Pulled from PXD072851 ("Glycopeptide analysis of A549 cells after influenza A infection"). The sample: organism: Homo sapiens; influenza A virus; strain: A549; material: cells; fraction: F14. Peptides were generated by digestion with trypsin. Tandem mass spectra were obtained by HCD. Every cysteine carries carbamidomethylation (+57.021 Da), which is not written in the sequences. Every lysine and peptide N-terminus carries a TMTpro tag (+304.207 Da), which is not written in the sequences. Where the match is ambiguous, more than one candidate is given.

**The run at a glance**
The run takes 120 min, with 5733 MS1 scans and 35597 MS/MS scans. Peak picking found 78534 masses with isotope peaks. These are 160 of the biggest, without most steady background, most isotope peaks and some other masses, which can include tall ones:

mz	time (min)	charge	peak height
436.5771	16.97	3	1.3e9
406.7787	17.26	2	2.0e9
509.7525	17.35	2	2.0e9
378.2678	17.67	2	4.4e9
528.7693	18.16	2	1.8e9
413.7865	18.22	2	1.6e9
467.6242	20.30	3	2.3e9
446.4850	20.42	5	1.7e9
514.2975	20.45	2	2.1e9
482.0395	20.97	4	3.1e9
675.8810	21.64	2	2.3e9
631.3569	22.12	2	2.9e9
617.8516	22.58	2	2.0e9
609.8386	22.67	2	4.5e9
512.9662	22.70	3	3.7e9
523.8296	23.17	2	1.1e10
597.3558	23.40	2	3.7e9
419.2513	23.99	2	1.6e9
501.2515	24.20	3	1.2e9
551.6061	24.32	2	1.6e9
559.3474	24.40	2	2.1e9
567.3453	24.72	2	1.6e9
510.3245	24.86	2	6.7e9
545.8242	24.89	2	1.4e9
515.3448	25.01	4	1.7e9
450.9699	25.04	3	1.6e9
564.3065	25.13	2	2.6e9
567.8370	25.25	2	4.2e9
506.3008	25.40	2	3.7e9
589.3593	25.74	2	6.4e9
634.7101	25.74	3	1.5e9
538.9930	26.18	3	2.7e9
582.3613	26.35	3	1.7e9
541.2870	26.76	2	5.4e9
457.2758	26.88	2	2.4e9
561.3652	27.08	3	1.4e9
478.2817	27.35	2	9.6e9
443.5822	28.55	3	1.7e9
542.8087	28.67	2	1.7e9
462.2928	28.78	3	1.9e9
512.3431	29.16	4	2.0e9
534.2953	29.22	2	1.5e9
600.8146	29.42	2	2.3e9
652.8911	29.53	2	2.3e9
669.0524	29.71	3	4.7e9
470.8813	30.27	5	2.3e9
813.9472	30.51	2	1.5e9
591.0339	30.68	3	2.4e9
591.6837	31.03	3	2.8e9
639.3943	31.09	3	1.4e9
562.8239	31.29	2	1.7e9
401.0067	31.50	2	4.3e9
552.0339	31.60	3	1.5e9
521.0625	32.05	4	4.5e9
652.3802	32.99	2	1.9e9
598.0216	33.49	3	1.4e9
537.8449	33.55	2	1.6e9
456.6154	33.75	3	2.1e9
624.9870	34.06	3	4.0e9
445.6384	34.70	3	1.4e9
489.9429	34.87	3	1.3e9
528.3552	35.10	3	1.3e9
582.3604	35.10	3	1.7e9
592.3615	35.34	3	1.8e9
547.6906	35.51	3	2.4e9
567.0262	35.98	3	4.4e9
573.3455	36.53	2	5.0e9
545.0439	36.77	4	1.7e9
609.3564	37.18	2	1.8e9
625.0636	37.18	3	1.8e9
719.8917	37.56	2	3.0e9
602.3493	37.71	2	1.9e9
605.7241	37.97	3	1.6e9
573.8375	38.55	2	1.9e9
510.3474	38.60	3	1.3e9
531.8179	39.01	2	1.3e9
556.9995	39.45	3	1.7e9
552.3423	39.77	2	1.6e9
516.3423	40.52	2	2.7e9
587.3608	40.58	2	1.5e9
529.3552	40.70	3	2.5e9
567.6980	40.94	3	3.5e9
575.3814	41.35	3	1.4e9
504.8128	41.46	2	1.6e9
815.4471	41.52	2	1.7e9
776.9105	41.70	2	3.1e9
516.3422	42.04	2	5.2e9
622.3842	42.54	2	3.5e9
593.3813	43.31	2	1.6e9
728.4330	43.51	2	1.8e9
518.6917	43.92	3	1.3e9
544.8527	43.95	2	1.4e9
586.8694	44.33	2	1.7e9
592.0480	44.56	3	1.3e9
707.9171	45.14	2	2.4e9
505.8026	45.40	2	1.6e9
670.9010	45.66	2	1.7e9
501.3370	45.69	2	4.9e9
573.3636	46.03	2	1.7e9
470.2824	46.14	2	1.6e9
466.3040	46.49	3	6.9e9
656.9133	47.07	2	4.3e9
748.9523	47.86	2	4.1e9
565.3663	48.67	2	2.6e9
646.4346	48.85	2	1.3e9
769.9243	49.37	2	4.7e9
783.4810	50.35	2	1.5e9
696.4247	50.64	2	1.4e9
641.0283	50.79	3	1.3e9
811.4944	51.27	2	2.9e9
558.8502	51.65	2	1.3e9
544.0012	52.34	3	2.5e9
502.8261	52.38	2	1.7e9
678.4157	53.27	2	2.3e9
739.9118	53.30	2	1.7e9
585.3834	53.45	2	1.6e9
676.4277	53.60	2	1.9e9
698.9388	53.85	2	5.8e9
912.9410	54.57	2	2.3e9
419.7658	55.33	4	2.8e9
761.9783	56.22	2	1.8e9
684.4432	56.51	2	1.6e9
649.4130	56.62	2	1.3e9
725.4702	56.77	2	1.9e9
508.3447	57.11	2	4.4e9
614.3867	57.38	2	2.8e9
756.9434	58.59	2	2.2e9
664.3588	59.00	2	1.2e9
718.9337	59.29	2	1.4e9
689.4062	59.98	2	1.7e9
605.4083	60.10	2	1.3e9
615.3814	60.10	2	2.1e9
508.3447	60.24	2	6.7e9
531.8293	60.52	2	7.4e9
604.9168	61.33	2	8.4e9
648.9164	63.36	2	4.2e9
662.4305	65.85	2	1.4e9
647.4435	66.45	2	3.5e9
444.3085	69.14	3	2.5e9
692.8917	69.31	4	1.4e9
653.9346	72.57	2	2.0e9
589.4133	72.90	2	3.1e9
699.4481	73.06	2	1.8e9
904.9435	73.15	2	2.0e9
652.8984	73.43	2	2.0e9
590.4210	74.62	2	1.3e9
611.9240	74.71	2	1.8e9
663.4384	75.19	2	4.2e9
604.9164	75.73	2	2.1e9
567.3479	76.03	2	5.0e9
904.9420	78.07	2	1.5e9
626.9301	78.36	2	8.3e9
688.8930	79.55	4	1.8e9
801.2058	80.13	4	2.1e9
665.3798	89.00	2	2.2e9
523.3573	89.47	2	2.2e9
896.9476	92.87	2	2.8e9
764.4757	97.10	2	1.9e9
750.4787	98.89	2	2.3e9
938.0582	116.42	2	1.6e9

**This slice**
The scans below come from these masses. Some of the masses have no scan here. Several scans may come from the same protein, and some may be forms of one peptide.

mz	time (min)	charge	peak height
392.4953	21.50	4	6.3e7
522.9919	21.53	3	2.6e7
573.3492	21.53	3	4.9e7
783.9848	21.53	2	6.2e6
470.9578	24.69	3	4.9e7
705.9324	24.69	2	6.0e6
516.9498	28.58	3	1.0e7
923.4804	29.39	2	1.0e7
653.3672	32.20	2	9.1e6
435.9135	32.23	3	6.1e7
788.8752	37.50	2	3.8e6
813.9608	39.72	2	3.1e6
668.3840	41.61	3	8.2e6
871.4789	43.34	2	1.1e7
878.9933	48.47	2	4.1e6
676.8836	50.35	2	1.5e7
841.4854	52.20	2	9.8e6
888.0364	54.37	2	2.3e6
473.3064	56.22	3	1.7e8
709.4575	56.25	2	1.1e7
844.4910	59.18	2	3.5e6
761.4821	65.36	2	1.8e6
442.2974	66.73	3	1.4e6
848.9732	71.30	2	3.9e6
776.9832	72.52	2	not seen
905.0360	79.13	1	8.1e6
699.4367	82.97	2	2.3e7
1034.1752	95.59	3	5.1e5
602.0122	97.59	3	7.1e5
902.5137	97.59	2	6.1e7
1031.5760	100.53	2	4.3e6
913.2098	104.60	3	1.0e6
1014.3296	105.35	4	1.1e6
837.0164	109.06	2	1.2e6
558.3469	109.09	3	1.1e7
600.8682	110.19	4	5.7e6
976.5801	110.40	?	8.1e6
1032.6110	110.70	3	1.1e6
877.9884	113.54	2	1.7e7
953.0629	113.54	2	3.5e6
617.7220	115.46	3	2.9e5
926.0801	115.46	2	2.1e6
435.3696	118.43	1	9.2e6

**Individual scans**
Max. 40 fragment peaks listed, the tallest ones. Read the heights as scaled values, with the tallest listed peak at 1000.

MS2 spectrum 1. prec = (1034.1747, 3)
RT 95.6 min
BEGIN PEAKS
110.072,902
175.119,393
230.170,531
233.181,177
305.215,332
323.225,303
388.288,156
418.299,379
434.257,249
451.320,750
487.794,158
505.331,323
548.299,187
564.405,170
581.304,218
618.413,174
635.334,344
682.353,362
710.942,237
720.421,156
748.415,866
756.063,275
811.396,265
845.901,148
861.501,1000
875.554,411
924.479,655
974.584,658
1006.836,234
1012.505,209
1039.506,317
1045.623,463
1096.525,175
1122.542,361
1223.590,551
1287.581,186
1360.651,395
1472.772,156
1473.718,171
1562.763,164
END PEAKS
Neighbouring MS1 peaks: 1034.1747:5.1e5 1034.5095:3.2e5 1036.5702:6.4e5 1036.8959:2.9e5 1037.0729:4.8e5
Proposed sequence: ENSLILAGGDCQLHTM[Oxidation]DLETGTFTR with an M+1 precursor (confidence 98%)
From: THO complex subunit 6 (THOC6, Q86W42)
Peak assignments:
imm(H) 110.07
y1 175.12
tag ion 305.22
b1 434.26
b2 548.30
y5 581.30
b3 635.33
y6 682.35
a4 720.42
b4 748.42
y7 811.40
b5 861.50
y8 924.48
b6 974.58
precursor-CH4SO 3+ 1012.51
y9 1039.51
b7 1045.62
y10-CH4SO 1122.54
y11-CH4SO 1223.59
y11 1287.58
y12-CH4SO 1360.65

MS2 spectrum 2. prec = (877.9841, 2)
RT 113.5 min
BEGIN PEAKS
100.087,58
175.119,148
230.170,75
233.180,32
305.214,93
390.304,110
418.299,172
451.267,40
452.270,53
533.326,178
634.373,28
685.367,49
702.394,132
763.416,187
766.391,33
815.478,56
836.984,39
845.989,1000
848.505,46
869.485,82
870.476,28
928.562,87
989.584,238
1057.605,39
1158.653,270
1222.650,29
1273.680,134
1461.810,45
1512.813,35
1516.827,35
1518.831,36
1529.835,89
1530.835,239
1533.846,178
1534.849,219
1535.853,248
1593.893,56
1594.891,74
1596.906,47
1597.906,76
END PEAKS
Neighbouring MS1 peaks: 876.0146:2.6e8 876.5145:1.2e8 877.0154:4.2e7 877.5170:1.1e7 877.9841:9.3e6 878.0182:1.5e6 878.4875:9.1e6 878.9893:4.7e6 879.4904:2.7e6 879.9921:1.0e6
Proposed sequence: IDTEILPSLFM[Oxidation]R (confidence 90%)
From: Mediator of RNA polymerase II transcription subunit 16 (MED16, Q9Y2X0)
Peak assignments:
y1 175.12
tag ion 305.21
a1 390.30
b1 418.30
b2 533.33
b3 634.37
y6-CH4SO 702.39
b4 763.42
y6 766.39
y7-CH4SO 815.48
precursor-CH4SO 2+ 845.99
y8-CH4SO 928.56
b6 989.58
y9-CH4SO 1057.61
y10-CH4SO 1158.65
y10 1222.65
y11-CH4SO 1273.68

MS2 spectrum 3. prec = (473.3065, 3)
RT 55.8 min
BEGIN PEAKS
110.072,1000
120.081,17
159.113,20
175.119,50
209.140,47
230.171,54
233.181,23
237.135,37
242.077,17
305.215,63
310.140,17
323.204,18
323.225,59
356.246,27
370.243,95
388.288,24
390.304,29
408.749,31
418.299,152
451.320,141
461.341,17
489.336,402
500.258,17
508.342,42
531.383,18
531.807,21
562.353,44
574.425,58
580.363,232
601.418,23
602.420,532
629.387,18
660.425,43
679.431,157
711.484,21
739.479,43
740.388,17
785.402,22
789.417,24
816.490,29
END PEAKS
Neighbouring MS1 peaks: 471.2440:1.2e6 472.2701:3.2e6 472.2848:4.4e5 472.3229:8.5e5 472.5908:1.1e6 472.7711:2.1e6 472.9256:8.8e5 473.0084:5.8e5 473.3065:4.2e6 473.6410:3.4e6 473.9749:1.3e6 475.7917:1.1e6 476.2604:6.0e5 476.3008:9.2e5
Proposed sequence: LALHVEK (confidence 99%)
From: Mediator of RNA polymerase II transcription subunit 16 (MED16, Q9Y2X0)
Peak assignments:
imm(H) 110.07
int HV-CO 209.14
int HV 237.14
tag ion 305.22
b4 2+ 370.24
a1 390.30
y4 2+ 408.75
b1 418.30
y1 451.32
a2 461.34
b2 489.34
y2-H2O 562.35
a3 574.43
y2 580.36
b3 602.42
y3 679.43
a4 711.48
b4 739.48
y4 816.49

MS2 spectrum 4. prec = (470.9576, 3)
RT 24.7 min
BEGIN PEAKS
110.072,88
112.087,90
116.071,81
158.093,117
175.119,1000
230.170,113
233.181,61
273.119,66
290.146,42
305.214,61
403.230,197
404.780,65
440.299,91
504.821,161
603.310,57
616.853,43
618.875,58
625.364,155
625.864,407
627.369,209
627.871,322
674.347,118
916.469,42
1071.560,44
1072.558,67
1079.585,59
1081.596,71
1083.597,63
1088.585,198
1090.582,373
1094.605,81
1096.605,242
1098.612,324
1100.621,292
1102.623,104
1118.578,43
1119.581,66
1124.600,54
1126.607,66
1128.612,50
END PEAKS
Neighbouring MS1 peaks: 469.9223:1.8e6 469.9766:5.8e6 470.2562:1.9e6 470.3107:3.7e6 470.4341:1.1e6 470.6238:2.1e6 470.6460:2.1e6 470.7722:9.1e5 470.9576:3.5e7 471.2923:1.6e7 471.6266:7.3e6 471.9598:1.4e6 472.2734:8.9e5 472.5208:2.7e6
Proposed sequence: KAAELDR (confidence 99%)
From: Secretory carrier-associated membrane protein 1 (SCAMP1, O15126)
Peak assignments:
imm(R-NH3) 112.09
y1-NH3 158.09
y1 175.12
y2-NH3 273.12
y2 290.15
tag ion 305.21
y3 403.23
b2 2+ 404.78
b3 2+ 440.30
b4 2+ 504.82
y5 603.31
b6 2+ 618.88
y6 674.35

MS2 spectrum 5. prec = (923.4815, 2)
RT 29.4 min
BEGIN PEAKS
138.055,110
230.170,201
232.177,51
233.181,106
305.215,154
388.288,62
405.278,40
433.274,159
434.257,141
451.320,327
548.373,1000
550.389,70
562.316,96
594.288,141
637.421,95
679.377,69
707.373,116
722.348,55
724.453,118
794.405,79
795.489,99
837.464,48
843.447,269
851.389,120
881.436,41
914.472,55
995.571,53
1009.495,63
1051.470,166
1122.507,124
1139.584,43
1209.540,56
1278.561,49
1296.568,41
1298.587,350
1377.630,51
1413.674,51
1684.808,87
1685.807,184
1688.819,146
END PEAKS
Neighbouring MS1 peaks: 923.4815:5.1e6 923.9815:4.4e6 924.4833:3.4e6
Proposed sequence: ECISSQSSDPK (confidence 98%)
From: Transcription factor IIIB 90 kDa subunit (BRF1, Q92994)
Peak assignments:
tag ion 305.22
b1 434.26
y1 451.32
y2 548.37
b2 594.29
a3 679.38
b3 707.37
b4 794.41
y5 837.46
b5 881.44
precursor-H2O 2+ 914.47
b6 1009.50
y8 1139.58
b9 1298.59
b10-H2O 1377.63
Looks chimeric with: QECEAEASSVK [z=2] - y2 550.39, b2 562.32, y3 637.42, b3 722.35, y4 724.45, y5 795.49, b4 851.39, y7 995.57, b6 1051.47, b7 1122.51, b8 1209.54, b9 1296.57

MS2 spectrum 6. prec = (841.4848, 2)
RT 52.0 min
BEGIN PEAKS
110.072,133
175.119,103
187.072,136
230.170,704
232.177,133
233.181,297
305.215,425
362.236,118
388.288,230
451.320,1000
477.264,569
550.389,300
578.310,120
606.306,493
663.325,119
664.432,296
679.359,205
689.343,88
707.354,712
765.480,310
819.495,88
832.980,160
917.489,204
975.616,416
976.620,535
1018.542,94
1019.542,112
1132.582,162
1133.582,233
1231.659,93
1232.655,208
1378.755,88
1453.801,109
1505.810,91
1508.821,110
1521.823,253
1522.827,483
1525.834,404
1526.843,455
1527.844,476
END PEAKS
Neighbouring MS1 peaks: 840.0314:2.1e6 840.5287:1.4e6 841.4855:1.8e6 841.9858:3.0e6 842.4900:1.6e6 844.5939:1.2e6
Proposed sequence: GDETPLTNVK (confidence 99%)
From: Isoform 3 of Bromodomain-containing protein 8 (BRD8, Q9H0E9-3) (or a close relative)
Peak assignments:
tag ion 305.22
b1 362.24
y1 451.32
b2 477.26
y2 550.39
a3 578.31
b3 606.31
y3 664.43
a4 679.36
b4-H2O 689.34
b4 707.35
y4 765.48
b6 917.49
y6 975.62
b7 1018.54
b7 isotope 1019.54
b8 1132.58
b9 1231.66

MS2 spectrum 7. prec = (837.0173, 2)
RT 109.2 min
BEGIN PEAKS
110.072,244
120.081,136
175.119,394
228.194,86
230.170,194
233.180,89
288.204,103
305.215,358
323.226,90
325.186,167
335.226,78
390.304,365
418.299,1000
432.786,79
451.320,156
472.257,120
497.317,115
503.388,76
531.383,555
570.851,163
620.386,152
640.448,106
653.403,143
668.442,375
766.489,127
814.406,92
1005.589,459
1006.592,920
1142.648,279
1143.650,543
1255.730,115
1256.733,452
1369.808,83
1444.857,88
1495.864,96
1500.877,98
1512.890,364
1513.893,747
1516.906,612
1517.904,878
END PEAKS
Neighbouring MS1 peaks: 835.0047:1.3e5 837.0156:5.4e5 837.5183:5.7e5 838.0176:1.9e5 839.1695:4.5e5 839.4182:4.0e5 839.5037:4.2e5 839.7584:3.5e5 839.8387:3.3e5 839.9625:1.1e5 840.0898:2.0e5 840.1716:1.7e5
Proposed sequence: LIHPVQFVFLR (confidence 99%)
From: GDP-Man:Man(3)GlcNAc(2)-PP-Dol alpha-1,2-mannosyltransferase (ALG11, Q2TAA5)
Peak assignments:
imm(H) 110.07
imm(F) 120.08
y1 175.12
y2 288.20
tag ion 305.22
int PVQ 325.19
a1 390.30
b1 418.30
b5 2+ 432.79
int PVQF 472.26
a2 503.39
b2 531.38
a3 640.45
b3 668.44
y8 1005.59
y9 1142.65
y10 1255.73

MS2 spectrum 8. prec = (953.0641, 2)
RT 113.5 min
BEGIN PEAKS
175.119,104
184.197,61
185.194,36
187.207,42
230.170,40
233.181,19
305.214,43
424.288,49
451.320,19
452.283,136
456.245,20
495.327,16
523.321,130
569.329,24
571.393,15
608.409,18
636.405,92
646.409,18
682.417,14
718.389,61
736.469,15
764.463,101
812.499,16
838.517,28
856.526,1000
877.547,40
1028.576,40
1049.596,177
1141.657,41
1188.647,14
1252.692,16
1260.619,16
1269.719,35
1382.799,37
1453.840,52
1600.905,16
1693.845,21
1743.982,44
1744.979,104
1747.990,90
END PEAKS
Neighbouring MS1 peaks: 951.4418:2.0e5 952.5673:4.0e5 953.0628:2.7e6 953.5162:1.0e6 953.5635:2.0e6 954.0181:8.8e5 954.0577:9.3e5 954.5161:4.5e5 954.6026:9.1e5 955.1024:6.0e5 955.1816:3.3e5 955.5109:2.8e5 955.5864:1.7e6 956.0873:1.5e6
Proposed sequence: FALQLGDPSTGLLIR (confidence 99%)
From: tRNA 2'-phosphotransferase 1 (TRPT1, Q86TN4)
Peak assignments:
y1 175.12
tag ion 305.21
a1 424.29
b1 452.28
int PSTGL 456.25
a2 495.33
b2 523.32
int PSTGLL 569.33
y5 571.39
a3 608.41
b3 636.41
a4 736.47
b4 764.46
y8-H2O 838.52
y8 856.53
b5 877.55
y10 1028.58
b7 1049.60
y11 1141.66
y12-NH3 1252.69
y12 1269.72
y13 1382.80
y14 1453.84
b13-NH3 1600.91

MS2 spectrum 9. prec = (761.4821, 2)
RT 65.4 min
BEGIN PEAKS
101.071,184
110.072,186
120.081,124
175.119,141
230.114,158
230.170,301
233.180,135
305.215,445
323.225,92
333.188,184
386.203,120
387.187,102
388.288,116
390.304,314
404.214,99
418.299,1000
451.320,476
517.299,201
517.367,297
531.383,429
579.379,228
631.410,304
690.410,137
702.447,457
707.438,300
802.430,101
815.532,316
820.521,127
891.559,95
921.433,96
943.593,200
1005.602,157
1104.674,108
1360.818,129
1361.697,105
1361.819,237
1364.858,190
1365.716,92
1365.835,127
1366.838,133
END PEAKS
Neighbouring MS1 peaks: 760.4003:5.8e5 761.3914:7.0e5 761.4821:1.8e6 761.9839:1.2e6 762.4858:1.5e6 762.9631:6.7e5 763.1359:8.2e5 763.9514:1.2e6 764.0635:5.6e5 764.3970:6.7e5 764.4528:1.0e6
Proposed sequence: LVNAIQQK (confidence 99%)
From: Apoptotic protease-activating factor 1 (APAF1, O14727)
Peak assignments:
imm(Q) 101.07
tag ion 305.22
a1 390.30
b1 418.30
y1 451.32
b2 517.37
y2 579.38
b3 631.41
y3-NH3 690.41
b4 702.45
y3 707.44
b5 815.53
y4 820.52
y5 891.56
b6 943.59
y6 1005.60
y7 1104.67

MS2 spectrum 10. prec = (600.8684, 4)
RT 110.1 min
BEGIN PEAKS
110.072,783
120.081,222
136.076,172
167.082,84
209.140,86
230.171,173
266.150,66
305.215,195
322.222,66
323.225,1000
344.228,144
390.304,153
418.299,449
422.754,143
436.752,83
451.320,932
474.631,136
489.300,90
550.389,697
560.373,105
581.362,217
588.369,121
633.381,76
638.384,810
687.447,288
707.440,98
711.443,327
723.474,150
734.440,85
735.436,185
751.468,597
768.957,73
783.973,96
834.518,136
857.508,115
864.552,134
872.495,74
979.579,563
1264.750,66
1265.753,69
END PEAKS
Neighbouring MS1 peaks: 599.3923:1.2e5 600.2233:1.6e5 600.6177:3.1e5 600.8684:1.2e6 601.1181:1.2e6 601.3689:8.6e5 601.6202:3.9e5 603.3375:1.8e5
Proposed sequence: no reliable match

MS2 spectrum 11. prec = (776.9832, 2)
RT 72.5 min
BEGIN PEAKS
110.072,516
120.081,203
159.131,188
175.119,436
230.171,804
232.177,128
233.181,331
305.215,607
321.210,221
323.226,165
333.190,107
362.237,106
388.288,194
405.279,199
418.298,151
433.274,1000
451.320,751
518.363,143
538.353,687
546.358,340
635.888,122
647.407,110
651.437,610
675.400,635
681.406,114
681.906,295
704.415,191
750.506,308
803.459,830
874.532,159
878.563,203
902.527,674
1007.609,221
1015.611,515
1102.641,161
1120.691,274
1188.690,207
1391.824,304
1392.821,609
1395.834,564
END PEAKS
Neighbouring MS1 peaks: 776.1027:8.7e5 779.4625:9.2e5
Proposed sequence: QLEQVLSK (confidence 99%)
From: Transcription factor IIIB 90 kDa subunit (BRF1, Q92994)
Peak assignments:
tag ion 305.22
a1 405.28
b1 433.27
y1 451.32
a2 518.36
y2 538.35
b2 546.36
a3 647.41
y3 651.44
b3 675.40
y4 750.51
b4 803.46
a5 874.53
y5 878.56
b5 902.53
y6 1007.61
b6 1015.61
b7 1102.64
y7 1120.69

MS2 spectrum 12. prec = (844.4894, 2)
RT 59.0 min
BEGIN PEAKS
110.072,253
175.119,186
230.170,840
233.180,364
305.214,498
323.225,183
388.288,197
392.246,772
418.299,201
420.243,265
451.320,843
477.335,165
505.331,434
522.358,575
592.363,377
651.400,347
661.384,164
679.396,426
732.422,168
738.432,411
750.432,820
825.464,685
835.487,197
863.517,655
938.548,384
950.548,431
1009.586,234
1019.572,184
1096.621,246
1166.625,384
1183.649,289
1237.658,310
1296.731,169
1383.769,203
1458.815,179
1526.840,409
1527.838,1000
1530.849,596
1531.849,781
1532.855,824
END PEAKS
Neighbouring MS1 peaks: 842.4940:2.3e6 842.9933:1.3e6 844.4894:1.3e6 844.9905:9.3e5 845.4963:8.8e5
Proposed sequence: SLSSALSSEAK (confidence 99%)
From: THO complex subunit 6 (THOC6, Q86W42)
Peak assignments:
tag ion 305.21
b1 392.25
y1 451.32
a2 477.34
b2 505.33
y2 522.36
b3 592.36
y3 651.40
b4-H2O 661.38
b4 679.40
b5-H2O 732.42
y4 738.43
b5 750.43
y5 825.46
precursor-H2O 2+ 835.49
b6 863.52
y6 938.55
b7 950.55
y7 1009.59
b8-H2O 1019.57
y8 1096.62
b9 1166.63
y9 1183.65
b10 1237.66
y10 1296.73

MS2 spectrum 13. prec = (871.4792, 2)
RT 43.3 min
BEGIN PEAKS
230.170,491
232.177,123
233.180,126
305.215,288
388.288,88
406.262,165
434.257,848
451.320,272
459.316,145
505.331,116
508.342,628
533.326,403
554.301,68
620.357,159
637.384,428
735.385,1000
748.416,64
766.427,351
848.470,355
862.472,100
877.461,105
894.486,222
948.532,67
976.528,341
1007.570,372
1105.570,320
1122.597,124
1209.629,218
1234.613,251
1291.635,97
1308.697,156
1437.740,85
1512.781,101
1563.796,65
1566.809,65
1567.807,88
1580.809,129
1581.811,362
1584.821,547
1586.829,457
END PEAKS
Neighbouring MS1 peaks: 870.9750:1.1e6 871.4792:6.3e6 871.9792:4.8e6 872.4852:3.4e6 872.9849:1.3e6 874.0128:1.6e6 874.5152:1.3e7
Proposed sequence: EVSDLQEEGK (confidence 99%)
From: Beta-parvin (PARVB, Q9HBI1)
Peak assignments:
tag ion 305.22
a1 406.26
b1 434.26
y1 451.32
a2 505.33
y2 508.34
b2 533.33
b3 620.36
y3 637.38
b4 735.39
y4-H2O 748.42
y4 766.43
b5 848.47
precursor-H2O 2+ 862.47
y5-NH3 877.46
y5 894.49
a6 948.53
b6 976.53
y6 1007.57
b7 1105.57
y7 1122.60
y8 1209.63
b8 1234.61
b9 1291.64
y9 1308.70

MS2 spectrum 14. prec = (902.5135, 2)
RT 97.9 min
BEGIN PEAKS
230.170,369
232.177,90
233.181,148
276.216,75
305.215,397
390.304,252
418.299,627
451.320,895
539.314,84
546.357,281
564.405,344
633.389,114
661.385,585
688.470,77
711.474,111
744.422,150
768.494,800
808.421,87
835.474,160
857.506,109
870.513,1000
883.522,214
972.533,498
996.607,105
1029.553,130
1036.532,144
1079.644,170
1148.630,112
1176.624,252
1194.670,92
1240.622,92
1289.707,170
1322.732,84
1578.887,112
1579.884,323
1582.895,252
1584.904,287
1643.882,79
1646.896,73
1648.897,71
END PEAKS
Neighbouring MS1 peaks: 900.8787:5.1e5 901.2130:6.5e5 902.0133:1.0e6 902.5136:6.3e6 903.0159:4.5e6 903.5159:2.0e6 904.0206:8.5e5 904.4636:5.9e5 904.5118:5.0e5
Proposed sequence: LQDM[Oxidation]LDGFIK (confidence 99%)
From: Eukaryotic translation initiation factor 5 (EIF5, P55010)
Peak assignments:
tag ion 305.22
a1 390.30
b1 418.30
y1 451.32
b2 546.36
y2 564.41
a3 633.39
b3 661.39
y3 711.47
b4-CH4SO 744.42
y4 768.49
b4 808.42
b5-CH4SO 857.51
precursor-CH4SO 2+ 870.51
y5 883.52
b6-CH4SO 972.53
y6 996.61
b7-CH4SO 1029.55
b6 1036.53
y7-CH4SO 1079.64
b8-CH4SO 1176.62
y8-CH4SO 1194.67
b8 1240.62
b9-CH4SO 1289.71
y9-CH4SO 1322.73

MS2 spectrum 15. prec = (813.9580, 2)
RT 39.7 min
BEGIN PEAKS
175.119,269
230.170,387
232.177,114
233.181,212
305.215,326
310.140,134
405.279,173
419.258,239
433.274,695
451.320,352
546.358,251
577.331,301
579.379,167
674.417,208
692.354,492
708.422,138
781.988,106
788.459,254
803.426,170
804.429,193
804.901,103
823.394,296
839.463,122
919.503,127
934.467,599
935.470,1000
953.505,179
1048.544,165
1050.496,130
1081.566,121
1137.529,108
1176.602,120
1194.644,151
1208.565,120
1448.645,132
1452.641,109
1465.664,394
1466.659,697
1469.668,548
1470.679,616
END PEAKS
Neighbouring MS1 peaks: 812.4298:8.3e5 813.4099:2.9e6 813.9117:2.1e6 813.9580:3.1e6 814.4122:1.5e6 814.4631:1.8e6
Proposed sequence: QIQNMEQK (confidence 99%)
From: Cilia- and flagella-associated protein 36 (CFAP36, Q96G28)
Peak assignments:
tag ion 305.22
a1 405.28
b1 433.27
y1 451.32
b2 546.36
y2 579.38
b3 674.42
y3 708.42
b4 788.46
y4 839.46
b5 919.50
y5 953.51
b6 1048.54
y6 1081.57
b7 1176.60
y7 1194.64
Looks chimeric with: NASDMPETITSR [z=2] - y1 175.12, b3 577.33, b4 692.35, y7 803.43, b5 823.39, y8 934.47

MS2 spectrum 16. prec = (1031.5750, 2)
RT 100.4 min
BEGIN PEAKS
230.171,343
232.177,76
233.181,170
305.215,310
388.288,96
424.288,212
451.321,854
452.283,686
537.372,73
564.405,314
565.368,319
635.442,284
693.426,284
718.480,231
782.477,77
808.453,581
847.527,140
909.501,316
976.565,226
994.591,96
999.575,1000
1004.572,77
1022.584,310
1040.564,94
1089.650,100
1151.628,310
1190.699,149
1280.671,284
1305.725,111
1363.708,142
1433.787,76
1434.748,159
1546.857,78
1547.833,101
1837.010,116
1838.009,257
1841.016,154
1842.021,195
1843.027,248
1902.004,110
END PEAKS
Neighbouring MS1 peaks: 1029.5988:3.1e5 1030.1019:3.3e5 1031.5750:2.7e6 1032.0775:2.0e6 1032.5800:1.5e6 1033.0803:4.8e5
Proposed sequence: FLQDTIEEM[Oxidation]ALK (confidence 99%)
From: Mitochondrial proton/calcium exchanger protein (LETM1, O95202)
Peak assignments:
tag ion 305.22
a1 424.29
y1 451.32
b1 452.28
a2 537.37
y2 564.41
b2 565.37
y3 635.44
b3 693.43
y4-CH4SO 718.48
y4 782.48
b4 808.45
y5-CH4SO 847.53
b5 909.50
y6-CH4SO 976.57
a6 994.59
precursor-CH4SO 2+ 999.58
b6-H2O 1004.57
b6 1022.58
y6 1040.56
y7-CH4SO 1089.65
b7 1151.63
y8-CH4SO 1190.70
b8 1280.67
y9-CH4SO 1305.73
b9-CH4SO 1363.71
y10-CH4SO 1433.79
b10-CH4SO 1434.75
y11-CH4SO 1546.86
b11-CH4SO 1547.83

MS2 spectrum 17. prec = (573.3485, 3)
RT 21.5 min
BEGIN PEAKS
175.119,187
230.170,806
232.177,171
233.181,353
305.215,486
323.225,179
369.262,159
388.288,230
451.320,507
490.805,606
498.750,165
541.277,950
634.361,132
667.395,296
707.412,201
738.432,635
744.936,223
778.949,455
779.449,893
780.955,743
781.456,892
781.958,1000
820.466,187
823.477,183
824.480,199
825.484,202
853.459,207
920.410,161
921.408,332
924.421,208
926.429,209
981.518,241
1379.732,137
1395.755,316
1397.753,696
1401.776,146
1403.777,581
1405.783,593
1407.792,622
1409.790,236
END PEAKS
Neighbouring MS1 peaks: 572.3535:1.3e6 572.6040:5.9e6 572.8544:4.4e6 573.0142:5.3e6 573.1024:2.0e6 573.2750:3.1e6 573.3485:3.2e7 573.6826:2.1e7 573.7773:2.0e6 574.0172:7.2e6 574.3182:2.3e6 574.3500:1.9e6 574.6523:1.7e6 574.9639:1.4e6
Proposed sequence: KQDASEK (confidence 99%)
From: Isoform 3 of Bromodomain-containing protein 8 (BRD8, Q9H0E9-3) (or a close relative)
Peak assignments:
tag ion 305.22
b1 2+ 369.26
y1 451.32
b3 2+ 490.81
b6 2+ 634.36
y3 667.40
y4 738.43
y5 853.46
y6 981.52

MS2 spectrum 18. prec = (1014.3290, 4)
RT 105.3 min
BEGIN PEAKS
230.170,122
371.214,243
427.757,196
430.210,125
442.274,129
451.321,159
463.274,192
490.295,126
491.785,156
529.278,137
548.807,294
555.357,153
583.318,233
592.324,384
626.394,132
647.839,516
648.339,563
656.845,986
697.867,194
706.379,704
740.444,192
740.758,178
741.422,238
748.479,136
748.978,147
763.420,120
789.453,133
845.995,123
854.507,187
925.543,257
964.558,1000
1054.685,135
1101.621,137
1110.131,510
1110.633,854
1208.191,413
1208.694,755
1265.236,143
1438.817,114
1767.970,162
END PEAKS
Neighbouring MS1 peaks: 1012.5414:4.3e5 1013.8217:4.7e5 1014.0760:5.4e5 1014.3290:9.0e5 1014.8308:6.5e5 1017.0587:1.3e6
Proposed sequence: unknown

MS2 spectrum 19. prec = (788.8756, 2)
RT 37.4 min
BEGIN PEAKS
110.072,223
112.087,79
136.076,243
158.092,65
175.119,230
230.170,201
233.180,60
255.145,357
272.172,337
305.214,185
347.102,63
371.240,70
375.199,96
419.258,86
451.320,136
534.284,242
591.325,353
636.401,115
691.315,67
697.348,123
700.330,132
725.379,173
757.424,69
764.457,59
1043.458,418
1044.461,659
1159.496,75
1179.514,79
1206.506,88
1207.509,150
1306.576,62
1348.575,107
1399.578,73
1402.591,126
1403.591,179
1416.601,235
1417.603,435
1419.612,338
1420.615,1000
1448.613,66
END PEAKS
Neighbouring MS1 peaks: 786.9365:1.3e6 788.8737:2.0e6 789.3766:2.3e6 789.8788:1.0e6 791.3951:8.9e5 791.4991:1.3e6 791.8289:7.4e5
Proposed sequence: NDYCEGYVPR (confidence 99%)
From: Dual specificity protein kinase CLK4 (CLK4, Q9HAZ1)
Peak assignments:
imm(R-NH3) 112.09
imm(Y) 136.08
y1-NH3 158.09
y1 175.12
y2-NH3 255.15
y2 272.17
tag ion 305.21
int CEG 347.10
y3 371.24
b1 419.26
b2 534.28
y5 591.33
b3 697.35
b7 1206.51

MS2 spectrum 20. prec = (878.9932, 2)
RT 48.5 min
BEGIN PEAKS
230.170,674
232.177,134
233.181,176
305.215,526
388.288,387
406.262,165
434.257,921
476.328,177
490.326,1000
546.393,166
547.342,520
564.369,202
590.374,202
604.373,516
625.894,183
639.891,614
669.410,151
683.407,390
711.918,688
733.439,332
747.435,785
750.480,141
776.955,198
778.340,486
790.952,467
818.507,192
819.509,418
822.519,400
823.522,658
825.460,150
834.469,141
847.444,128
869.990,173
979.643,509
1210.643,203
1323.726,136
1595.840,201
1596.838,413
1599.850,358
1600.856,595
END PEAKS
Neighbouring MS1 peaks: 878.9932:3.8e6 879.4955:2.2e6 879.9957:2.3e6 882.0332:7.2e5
Proposed sequence: ELKPMASGASSA (confidence 99%)
From: Choline transporter-like protein 1 (SLC44A1, Q8WWI5)
Peak assignments:
tag ion 305.22
a1 406.26
b1 434.26
int LK 546.39
b2 547.34
b6 2+ 639.89
b7 2+ 683.41
b8 2+ 711.92
b9 2+ 747.44
y9 778.34
b10 2+ 790.95
b11-H2O 2+ 825.46
b11 2+ 834.47
precursor-H2O 2+ 869.99
b3 979.64
y10 1210.64
y11 1323.73

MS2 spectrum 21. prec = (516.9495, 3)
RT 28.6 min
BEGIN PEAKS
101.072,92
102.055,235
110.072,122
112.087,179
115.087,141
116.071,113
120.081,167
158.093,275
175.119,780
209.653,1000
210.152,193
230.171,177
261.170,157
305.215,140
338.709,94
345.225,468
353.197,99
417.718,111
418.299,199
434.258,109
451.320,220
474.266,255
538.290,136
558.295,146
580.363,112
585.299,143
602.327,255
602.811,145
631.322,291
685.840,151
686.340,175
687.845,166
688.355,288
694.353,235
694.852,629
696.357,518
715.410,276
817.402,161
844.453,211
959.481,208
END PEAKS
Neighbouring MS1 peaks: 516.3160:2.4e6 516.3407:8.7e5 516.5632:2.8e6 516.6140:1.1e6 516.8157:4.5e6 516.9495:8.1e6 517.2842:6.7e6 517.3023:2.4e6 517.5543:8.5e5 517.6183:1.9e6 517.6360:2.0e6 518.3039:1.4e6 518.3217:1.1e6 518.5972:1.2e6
Proposed sequence: ERDELQEGLR (confidence 99%)
From: Rab GTPase-binding effector protein 2 (RABEP2, Q9H5N1)
Peak assignments:
imm(Q) 101.07
imm(E) 102.06
imm(R-NH3) 112.09
y1-NH3 158.09
y1 175.12
tag ion 305.22
y3 345.23
b3 2+ 353.20
b4 2+ 417.72
b1 434.26
y4 474.27
b6 2+ 538.29
y9 2+ 558.30
y5-NH3 585.30
y5 602.33
b7 2+ 602.81
b8 2+ 631.32
b3-NH3 688.36
y6 715.41
b4-NH3 817.40
y7 844.45
y8 959.48

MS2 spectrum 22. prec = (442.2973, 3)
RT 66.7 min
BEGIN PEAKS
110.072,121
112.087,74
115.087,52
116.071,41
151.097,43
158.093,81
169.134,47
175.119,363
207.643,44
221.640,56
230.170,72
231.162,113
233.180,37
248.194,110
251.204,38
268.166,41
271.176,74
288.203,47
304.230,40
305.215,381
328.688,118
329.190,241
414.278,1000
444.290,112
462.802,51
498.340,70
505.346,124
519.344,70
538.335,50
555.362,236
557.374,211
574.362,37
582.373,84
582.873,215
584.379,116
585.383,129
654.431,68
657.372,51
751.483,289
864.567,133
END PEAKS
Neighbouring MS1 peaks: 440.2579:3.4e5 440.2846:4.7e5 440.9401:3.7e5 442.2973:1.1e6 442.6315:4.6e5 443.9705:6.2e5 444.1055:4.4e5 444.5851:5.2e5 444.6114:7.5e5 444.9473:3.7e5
Proposed sequence: RLPVGPLLR (confidence 99%)
From: Polyamine-transporting ATPase 13A2 (ATP13A2, Q9NQ11)
Peak assignments:
imm(R-NH3) 112.09
y1-NH3 158.09
y1 175.12
b1 2+ 231.16
int GPL 268.17
y2-NH3 271.18
y2 288.20
tag ion 305.22
b5 2+ 414.28
b6 2+ 462.80
y4 498.34
b7 2+ 519.34
y5-NH3 538.34
y5 555.36
b2-NH3 557.37
y6 654.43
y7 751.48
y8 864.57

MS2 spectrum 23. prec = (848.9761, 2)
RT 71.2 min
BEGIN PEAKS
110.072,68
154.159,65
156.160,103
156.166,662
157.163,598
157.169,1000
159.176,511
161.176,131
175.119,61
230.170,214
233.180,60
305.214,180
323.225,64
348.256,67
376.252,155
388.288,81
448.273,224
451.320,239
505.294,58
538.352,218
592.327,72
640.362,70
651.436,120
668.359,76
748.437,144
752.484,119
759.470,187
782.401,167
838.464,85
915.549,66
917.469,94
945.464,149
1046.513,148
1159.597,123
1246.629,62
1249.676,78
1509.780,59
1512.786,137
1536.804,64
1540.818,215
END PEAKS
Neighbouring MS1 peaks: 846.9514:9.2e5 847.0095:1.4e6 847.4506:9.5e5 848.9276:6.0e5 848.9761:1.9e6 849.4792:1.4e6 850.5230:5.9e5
Proposed sequence: no reliable match

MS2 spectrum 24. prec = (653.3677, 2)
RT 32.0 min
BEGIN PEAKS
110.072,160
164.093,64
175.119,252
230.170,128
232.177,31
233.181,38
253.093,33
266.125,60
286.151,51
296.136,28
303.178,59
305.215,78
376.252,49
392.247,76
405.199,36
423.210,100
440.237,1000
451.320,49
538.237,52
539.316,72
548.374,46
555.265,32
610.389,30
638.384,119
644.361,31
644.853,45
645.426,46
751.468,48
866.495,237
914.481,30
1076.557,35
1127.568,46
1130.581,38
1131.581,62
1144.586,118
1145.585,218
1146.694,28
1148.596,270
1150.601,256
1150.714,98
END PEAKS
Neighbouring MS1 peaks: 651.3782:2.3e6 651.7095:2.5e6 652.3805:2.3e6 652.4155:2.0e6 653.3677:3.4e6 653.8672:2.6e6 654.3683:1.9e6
Proposed sequence: SFVIDHQR (confidence 99%)
From: Serine palmitoyltransferase 1 (SPTLC1, O15269)
Peak assignments:
imm(H) 110.07
y1 175.12
int DH 253.09
int HQ 266.13
y2-NH3 286.15
y2 303.18
tag ion 305.22
b1 392.25
y3-NH3 423.21
y3 440.24
y4-NH3 538.24
b2 539.32
y4 555.27
a3 610.39
b3 638.38
precursor-H2O 2+ 644.36
precursor-NH3 2+ 644.85
b4 751.47
b5 866.50
y7 914.48

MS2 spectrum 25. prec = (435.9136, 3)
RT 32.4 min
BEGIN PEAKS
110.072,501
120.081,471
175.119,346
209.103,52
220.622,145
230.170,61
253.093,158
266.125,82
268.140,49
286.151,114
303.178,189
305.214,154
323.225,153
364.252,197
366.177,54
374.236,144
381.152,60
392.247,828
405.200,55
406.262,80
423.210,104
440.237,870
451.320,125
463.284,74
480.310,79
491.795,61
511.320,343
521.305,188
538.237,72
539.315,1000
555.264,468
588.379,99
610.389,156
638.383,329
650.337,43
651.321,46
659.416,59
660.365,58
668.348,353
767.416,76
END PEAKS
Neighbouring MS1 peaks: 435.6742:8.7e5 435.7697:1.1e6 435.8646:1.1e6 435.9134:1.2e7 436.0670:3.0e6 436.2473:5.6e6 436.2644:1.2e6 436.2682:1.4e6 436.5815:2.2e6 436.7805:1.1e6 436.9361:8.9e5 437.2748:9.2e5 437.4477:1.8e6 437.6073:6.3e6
The same neutral mass as scan 24, in a different charge state and at about the same time. Recurring here: that scan's b1, b2, b3, y1, y2, y3 and y4.
Proposed sequence: SFVIDHQR (confidence 99%)
From: Serine palmitoyltransferase 1 (SPTLC1, O15269)
Peak assignments:
imm(H) 110.07
imm(F) 120.08
y1 175.12
y3 2+ 220.62
int DH 253.09
int HQ 266.13
y2-NH3 286.15
y2 303.18
tag ion 305.21
a1 364.25
int IDH 366.18
int DHQ 381.15
b1 392.25
y3-NH3 423.21
y3 440.24
a2 511.32
b2-H2O 521.31
y4-NH3 538.24
b2 539.32
y4 555.26
a3 610.39
b3 638.38
y5-H2O 650.34
y5-NH3 651.32
y5 668.35
y6 767.42

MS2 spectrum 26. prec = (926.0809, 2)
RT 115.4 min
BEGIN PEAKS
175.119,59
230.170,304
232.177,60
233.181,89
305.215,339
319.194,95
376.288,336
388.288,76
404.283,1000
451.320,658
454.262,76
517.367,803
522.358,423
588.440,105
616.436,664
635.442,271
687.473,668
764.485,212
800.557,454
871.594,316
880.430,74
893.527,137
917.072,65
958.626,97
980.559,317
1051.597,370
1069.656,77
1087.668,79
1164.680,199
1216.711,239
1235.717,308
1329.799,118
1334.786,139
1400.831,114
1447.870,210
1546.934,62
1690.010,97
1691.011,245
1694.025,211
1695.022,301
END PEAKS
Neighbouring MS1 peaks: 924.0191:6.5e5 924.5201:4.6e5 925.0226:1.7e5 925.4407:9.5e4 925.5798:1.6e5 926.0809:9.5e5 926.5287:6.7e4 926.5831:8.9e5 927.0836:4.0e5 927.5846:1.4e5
Proposed sequence: VLVALASEELAK (confidence 99%)
From: Isoform 6 of Extended synaptotagmin-2 (ESYT2, A0FGR8-6) (or a close relative)
Peak assignments:
tag ion 305.22
a1 376.29
b1 404.28
y1 451.32
b2 517.37
y2 522.36
a3 588.44
b3 616.44
y3 635.44
b4 687.47
y4 764.49
b5 800.56
b6 871.59
y5 893.53
precursor-H2O 2+ 917.07
b7 958.63
y6 980.56
y7 1051.60
b8-H2O 1069.66
b8 1087.67
y8 1164.68
b9 1216.71
y9 1235.72
b10 1329.80
y10 1334.79
b11 1400.83
y11 1447.87

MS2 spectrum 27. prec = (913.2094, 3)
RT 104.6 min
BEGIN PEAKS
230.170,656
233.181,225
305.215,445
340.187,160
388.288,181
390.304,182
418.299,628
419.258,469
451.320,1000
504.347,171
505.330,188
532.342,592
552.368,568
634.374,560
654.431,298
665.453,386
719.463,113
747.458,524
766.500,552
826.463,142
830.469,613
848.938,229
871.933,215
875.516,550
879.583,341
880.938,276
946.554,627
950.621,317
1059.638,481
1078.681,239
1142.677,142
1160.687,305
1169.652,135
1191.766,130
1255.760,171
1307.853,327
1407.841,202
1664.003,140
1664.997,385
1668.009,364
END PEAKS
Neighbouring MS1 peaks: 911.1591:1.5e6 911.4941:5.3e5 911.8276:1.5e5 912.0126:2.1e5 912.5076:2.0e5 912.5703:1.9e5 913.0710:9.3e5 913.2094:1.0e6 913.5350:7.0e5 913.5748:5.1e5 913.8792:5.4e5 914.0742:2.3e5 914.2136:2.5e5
Proposed sequence: NLPSNPLEFNPDVLKK (confidence 90%)
From: Isoform 6 of Extended synaptotagmin-2 (ESYT2, A0FGR8-6)
Peak assignments:
tag ion 305.22
int PLE 340.19
b1 419.26
y1 451.32
a2 504.35
b2 532.34
y6 2+ 654.43
b5 830.47
b8 1169.65
y6 1307.85
Looks chimeric with: LSEIQALTLTK [z=2] - b2 505.33, y2 552.37, b3 634.37, y3 665.45, b4 747.46, y4 766.50, b5 875.52, y5 879.58, b6 946.55, y6 950.62, b7 1059.64, y7 1078.68, b8 1160.69, y8 1191.77, y10 1407.84

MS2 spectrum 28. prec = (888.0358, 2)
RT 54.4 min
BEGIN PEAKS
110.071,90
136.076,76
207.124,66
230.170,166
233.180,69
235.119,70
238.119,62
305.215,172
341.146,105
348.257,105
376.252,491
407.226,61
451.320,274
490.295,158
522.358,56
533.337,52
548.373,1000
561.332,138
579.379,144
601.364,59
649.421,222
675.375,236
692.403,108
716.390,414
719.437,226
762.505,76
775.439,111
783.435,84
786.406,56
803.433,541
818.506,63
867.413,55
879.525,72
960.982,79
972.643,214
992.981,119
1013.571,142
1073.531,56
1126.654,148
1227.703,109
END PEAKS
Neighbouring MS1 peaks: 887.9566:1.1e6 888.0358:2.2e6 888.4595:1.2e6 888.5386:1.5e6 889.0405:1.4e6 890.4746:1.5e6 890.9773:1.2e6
Proposed sequence: ANANQPLLTPK (confidence 99%)
From: E3 ubiquitin-protein ligase Jade-2 (JADE2, Q9NQC1)
Peak assignments:
tag ion 305.22
a1 348.26
b1 376.25
y1 451.32
b2 490.30
a3 533.34
y2 548.37
b3 561.33
y3 649.42
b4 675.38
y4 762.51
a5 775.44
b5-NH3 786.41
b5 803.43
precursor-NH3 2+ 879.53
y6 972.64
b7 1013.57
b8 1126.65
b9 1227.70

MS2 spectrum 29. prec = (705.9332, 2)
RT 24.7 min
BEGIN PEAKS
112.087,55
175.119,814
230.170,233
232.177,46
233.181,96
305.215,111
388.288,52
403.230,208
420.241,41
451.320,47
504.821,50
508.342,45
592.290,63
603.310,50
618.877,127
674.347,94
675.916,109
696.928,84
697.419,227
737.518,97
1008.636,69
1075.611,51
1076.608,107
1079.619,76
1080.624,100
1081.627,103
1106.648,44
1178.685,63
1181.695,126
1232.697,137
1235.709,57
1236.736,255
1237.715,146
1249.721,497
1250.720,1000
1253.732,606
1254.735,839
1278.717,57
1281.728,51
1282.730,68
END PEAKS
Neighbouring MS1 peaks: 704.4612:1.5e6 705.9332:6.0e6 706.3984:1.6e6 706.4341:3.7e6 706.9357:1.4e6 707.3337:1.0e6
The same neutral mass as scan 4, at another charge and at about the same time. Shared peaks include that scan's b4 2+, b6 2+, y1, y3, y5 and y6.
Proposed sequence: KAAELDR (confidence 95%)
From: Secretory carrier-associated membrane protein 1 (SCAMP1, O15126)
Peak assignments:
imm(R-NH3) 112.09
y1 175.12
tag ion 305.22
y3 403.23
b4 2+ 504.82
y5 603.31
b6 2+ 618.88
y6 674.35
precursor-H2O 2+ 696.93
precursor-NH3 2+ 697.42
b1 737.52
b4 1008.64
b6 1236.74

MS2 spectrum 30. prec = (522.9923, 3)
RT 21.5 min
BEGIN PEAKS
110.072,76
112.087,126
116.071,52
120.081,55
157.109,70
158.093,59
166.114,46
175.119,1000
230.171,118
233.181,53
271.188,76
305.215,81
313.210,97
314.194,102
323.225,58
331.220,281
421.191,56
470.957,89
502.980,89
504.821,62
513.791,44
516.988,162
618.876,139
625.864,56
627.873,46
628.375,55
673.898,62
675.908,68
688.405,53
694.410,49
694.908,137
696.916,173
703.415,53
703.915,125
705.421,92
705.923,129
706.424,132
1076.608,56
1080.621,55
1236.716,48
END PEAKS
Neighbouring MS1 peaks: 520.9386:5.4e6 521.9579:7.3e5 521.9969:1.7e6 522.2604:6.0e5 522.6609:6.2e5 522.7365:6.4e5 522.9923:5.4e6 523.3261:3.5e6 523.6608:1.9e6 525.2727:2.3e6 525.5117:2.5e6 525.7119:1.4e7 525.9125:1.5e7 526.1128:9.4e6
Against scan 29, this peptide measures about 156.10 Da heavier. The peaks in common include that scan's b4 2+, b6 2+ and y1.
Proposed sequence: KAAELDRR (confidence 90%)
From: Secretory carrier-associated membrane protein 1 (SCAMP1, O15126)
Peak assignments:
imm(R-NH3) 112.09
y1-H2O 157.11
y1-NH3 158.09
y2 2+ 166.11
y1 175.12
tag ion 305.22
y2-H2O 313.21
y2-NH3 314.19
y2 331.22
b4 2+ 504.82
precursor-H2O 3+ 516.99
b6 2+ 618.88

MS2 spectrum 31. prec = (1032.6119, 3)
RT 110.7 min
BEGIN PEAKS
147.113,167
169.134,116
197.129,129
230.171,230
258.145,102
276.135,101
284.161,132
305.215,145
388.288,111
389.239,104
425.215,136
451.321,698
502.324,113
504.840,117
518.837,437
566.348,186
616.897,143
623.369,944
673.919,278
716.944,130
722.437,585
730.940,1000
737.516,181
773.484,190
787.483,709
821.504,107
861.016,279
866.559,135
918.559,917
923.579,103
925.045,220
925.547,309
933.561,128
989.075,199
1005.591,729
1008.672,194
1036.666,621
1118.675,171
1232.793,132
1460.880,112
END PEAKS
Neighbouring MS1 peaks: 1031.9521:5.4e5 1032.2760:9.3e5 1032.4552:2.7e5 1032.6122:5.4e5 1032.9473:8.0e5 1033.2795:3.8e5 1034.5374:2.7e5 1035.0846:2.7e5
Proposed sequence: KEGLPVNNIFQQISPVVGDK with an M+1 precursor (confidence 99%)
From: Mediator of RNA polymerase II transcription subunit 16 (MED16, Q9Y2X0)
Peak assignments:
int PV-CO 169.13
int PV 197.13
int FQ 276.14
int SPV 284.16
tag ion 305.22
int PVNN 425.22
y1 451.32
b4 2+ 518.84
y2 566.35
b6 2+ 616.90
y3 623.37
b7 2+ 673.92
y4 722.44
b8 2+ 730.94
b1 737.52
b9 2+ 787.48
y5 821.50
b10 2+ 861.02
b2 866.56
y6 918.56
b3 923.58
b11 2+ 925.05
b11 2+ isotope 925.55
b12 2+ 989.08
y7 1005.59
a4 1008.67
b4 1036.67
y8 1118.68
b6 1232.79
b8 1460.88

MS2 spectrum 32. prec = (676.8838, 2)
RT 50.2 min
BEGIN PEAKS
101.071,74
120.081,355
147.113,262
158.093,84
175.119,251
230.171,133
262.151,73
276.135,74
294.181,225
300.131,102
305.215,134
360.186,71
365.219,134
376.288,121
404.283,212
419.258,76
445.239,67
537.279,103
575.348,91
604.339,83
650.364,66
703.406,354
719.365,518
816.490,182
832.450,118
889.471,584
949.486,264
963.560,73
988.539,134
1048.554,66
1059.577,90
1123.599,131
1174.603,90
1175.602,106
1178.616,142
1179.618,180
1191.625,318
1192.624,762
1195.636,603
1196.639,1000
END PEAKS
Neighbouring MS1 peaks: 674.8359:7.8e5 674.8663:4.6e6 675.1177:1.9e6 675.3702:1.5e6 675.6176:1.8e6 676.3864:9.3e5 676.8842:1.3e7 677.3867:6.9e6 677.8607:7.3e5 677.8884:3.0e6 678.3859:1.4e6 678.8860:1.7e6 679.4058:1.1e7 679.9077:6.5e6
Proposed sequence: VGNQIFQSR (confidence 99%)
From: Isoform 6 of Extended synaptotagmin-2 (ESYT2, A0FGR8-6) (or a close relative)
Peak assignments:
imm(Q) 101.07
imm(F) 120.08
y1-NH3 158.09
y1 175.12
y2 262.15
int GNQ 300.13
tag ion 305.22
a1 376.29
b1 404.28
y4 537.28
b3 575.35
y5 650.36
b4 703.41
b5 816.49
y8 949.49
b6 963.56

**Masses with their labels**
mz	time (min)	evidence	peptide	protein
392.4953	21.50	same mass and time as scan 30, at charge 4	KAAELDRR	SCAMP1
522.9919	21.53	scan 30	KAAELDRR	SCAMP1
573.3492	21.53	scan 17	KQDASEK	BRD8 (or a close relative)
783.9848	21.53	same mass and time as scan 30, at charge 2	KAAELDRR	SCAMP1
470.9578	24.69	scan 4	KAAELDR	SCAMP1
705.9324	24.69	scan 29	KAAELDR	SCAMP1
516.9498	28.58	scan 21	ERDELQEGLR	RABEP2
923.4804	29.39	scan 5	ECISSQSSDPK	BRF1
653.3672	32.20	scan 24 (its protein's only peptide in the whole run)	SFVIDHQR	SPTLC1 (rests on one peptide)
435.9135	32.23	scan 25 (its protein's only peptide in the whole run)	SFVIDHQR	SPTLC1 (rests on one peptide)
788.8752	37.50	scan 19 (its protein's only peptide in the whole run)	NDYCEGYVPR	CLK4 (rests on one peptide)
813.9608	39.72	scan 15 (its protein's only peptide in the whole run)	QIQNMEQK	CFAP36 (rests on one peptide)
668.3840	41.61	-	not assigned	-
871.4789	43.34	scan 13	EVSDLQEEGK	PARVB
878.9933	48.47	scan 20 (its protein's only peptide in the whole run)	ELKPMASGASSA	SLC44A1 (rests on one peptide)
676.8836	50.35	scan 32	VGNQIFQSR	ESYT2 (or a close relative)
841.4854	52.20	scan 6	GDETPLTNVK	BRD8 (or a close relative)
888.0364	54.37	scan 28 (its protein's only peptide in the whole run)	ANANQPLLTPK	JADE2 (rests on one peptide)
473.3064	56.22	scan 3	LALHVEK	MED16
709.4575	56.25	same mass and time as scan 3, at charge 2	LALHVEK	MED16
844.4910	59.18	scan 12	SLSSALSSEAK	THOC6
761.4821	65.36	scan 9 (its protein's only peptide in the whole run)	LVNAIQQK	APAF1 (rests on one peptide)
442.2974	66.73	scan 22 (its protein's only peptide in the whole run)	RLPVGPLLR	ATP13A2 (rests on one peptide)
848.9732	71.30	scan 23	not assigned	-
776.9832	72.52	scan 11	QLEQVLSK	BRF1
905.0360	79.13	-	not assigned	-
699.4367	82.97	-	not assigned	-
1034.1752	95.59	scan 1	ENSLILAGGDCQLHTM[Oxidation]DLETGTFTR with an M+1 precursor	THOC6
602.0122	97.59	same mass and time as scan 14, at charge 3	LQDM[Oxidation]LDGFIK	EIF5
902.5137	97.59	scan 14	LQDM[Oxidation]LDGFIK	EIF5
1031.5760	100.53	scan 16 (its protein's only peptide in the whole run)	FLQDTIEEM[Oxidation]ALK	LETM1 (rests on one peptide)
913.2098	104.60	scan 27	NLPSNPLEFNPDVLKK	ESYT2
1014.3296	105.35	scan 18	not assigned	-
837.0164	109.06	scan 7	LIHPVQFVFLR	ALG11
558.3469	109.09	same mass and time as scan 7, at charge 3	LIHPVQFVFLR	ALG11
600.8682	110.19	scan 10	not assigned	-
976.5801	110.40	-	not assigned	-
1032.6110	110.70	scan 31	KEGLPVNNIFQQISPVVGDK with an M+1 precursor	MED16
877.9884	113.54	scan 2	IDTEILPSLFM[Oxidation]R	MED16
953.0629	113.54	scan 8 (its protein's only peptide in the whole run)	FALQLGDPSTGLLIR	TRPT1 (rests on one peptide)
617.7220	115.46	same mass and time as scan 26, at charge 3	VLVALASEELAK	ESYT2 (or a close relative)
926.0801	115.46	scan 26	VLVALASEELAK	ESYT2 (or a close relative)
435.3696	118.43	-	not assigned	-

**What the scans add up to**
- Scans 1 and 12: 2 peptides of THO complex subunit 6 (THOC6, Q86W42). These scans cover residues 52-62 and 138-162 of its 341 residues.
- Scans 2, 3 and 31: 3 peptides of Mediator of RNA polymerase II transcription subunit 16 (MED16, Q9Y2X0). These scans cover residues 143-149, 255-266 and 313-332 of its 877 residues.
- Scans 4, 29 and 30: 2 peptides of Secretory carrier-associated membrane protein 1 (SCAMP1, O15126). These scans cover residues 97-104 of its 338 residues.
- Scans 5 and 11: 2 peptides of Transcription factor IIIB 90 kDa subunit (BRF1, Q92994). These scans cover residues 305-312 and 429-439 of its 677 residues.
- Scans 6 and 17: 2 peptides of Isoform 3 of Bromodomain-containing protein 8 (BRD8, Q9H0E9-3). These scans cover residues 460-469 and 732-738 of its 757 residues. Each could also come from a close relative.
- Scans 26, 27 and 32: 3 peptides of Isoform 6 of Extended synaptotagmin-2 (ESYT2, A0FGR8-6). These scans cover residues 420-428, 547-562 and 912-923 of its 942 residues. 2 of the peptides could also come from a close relative.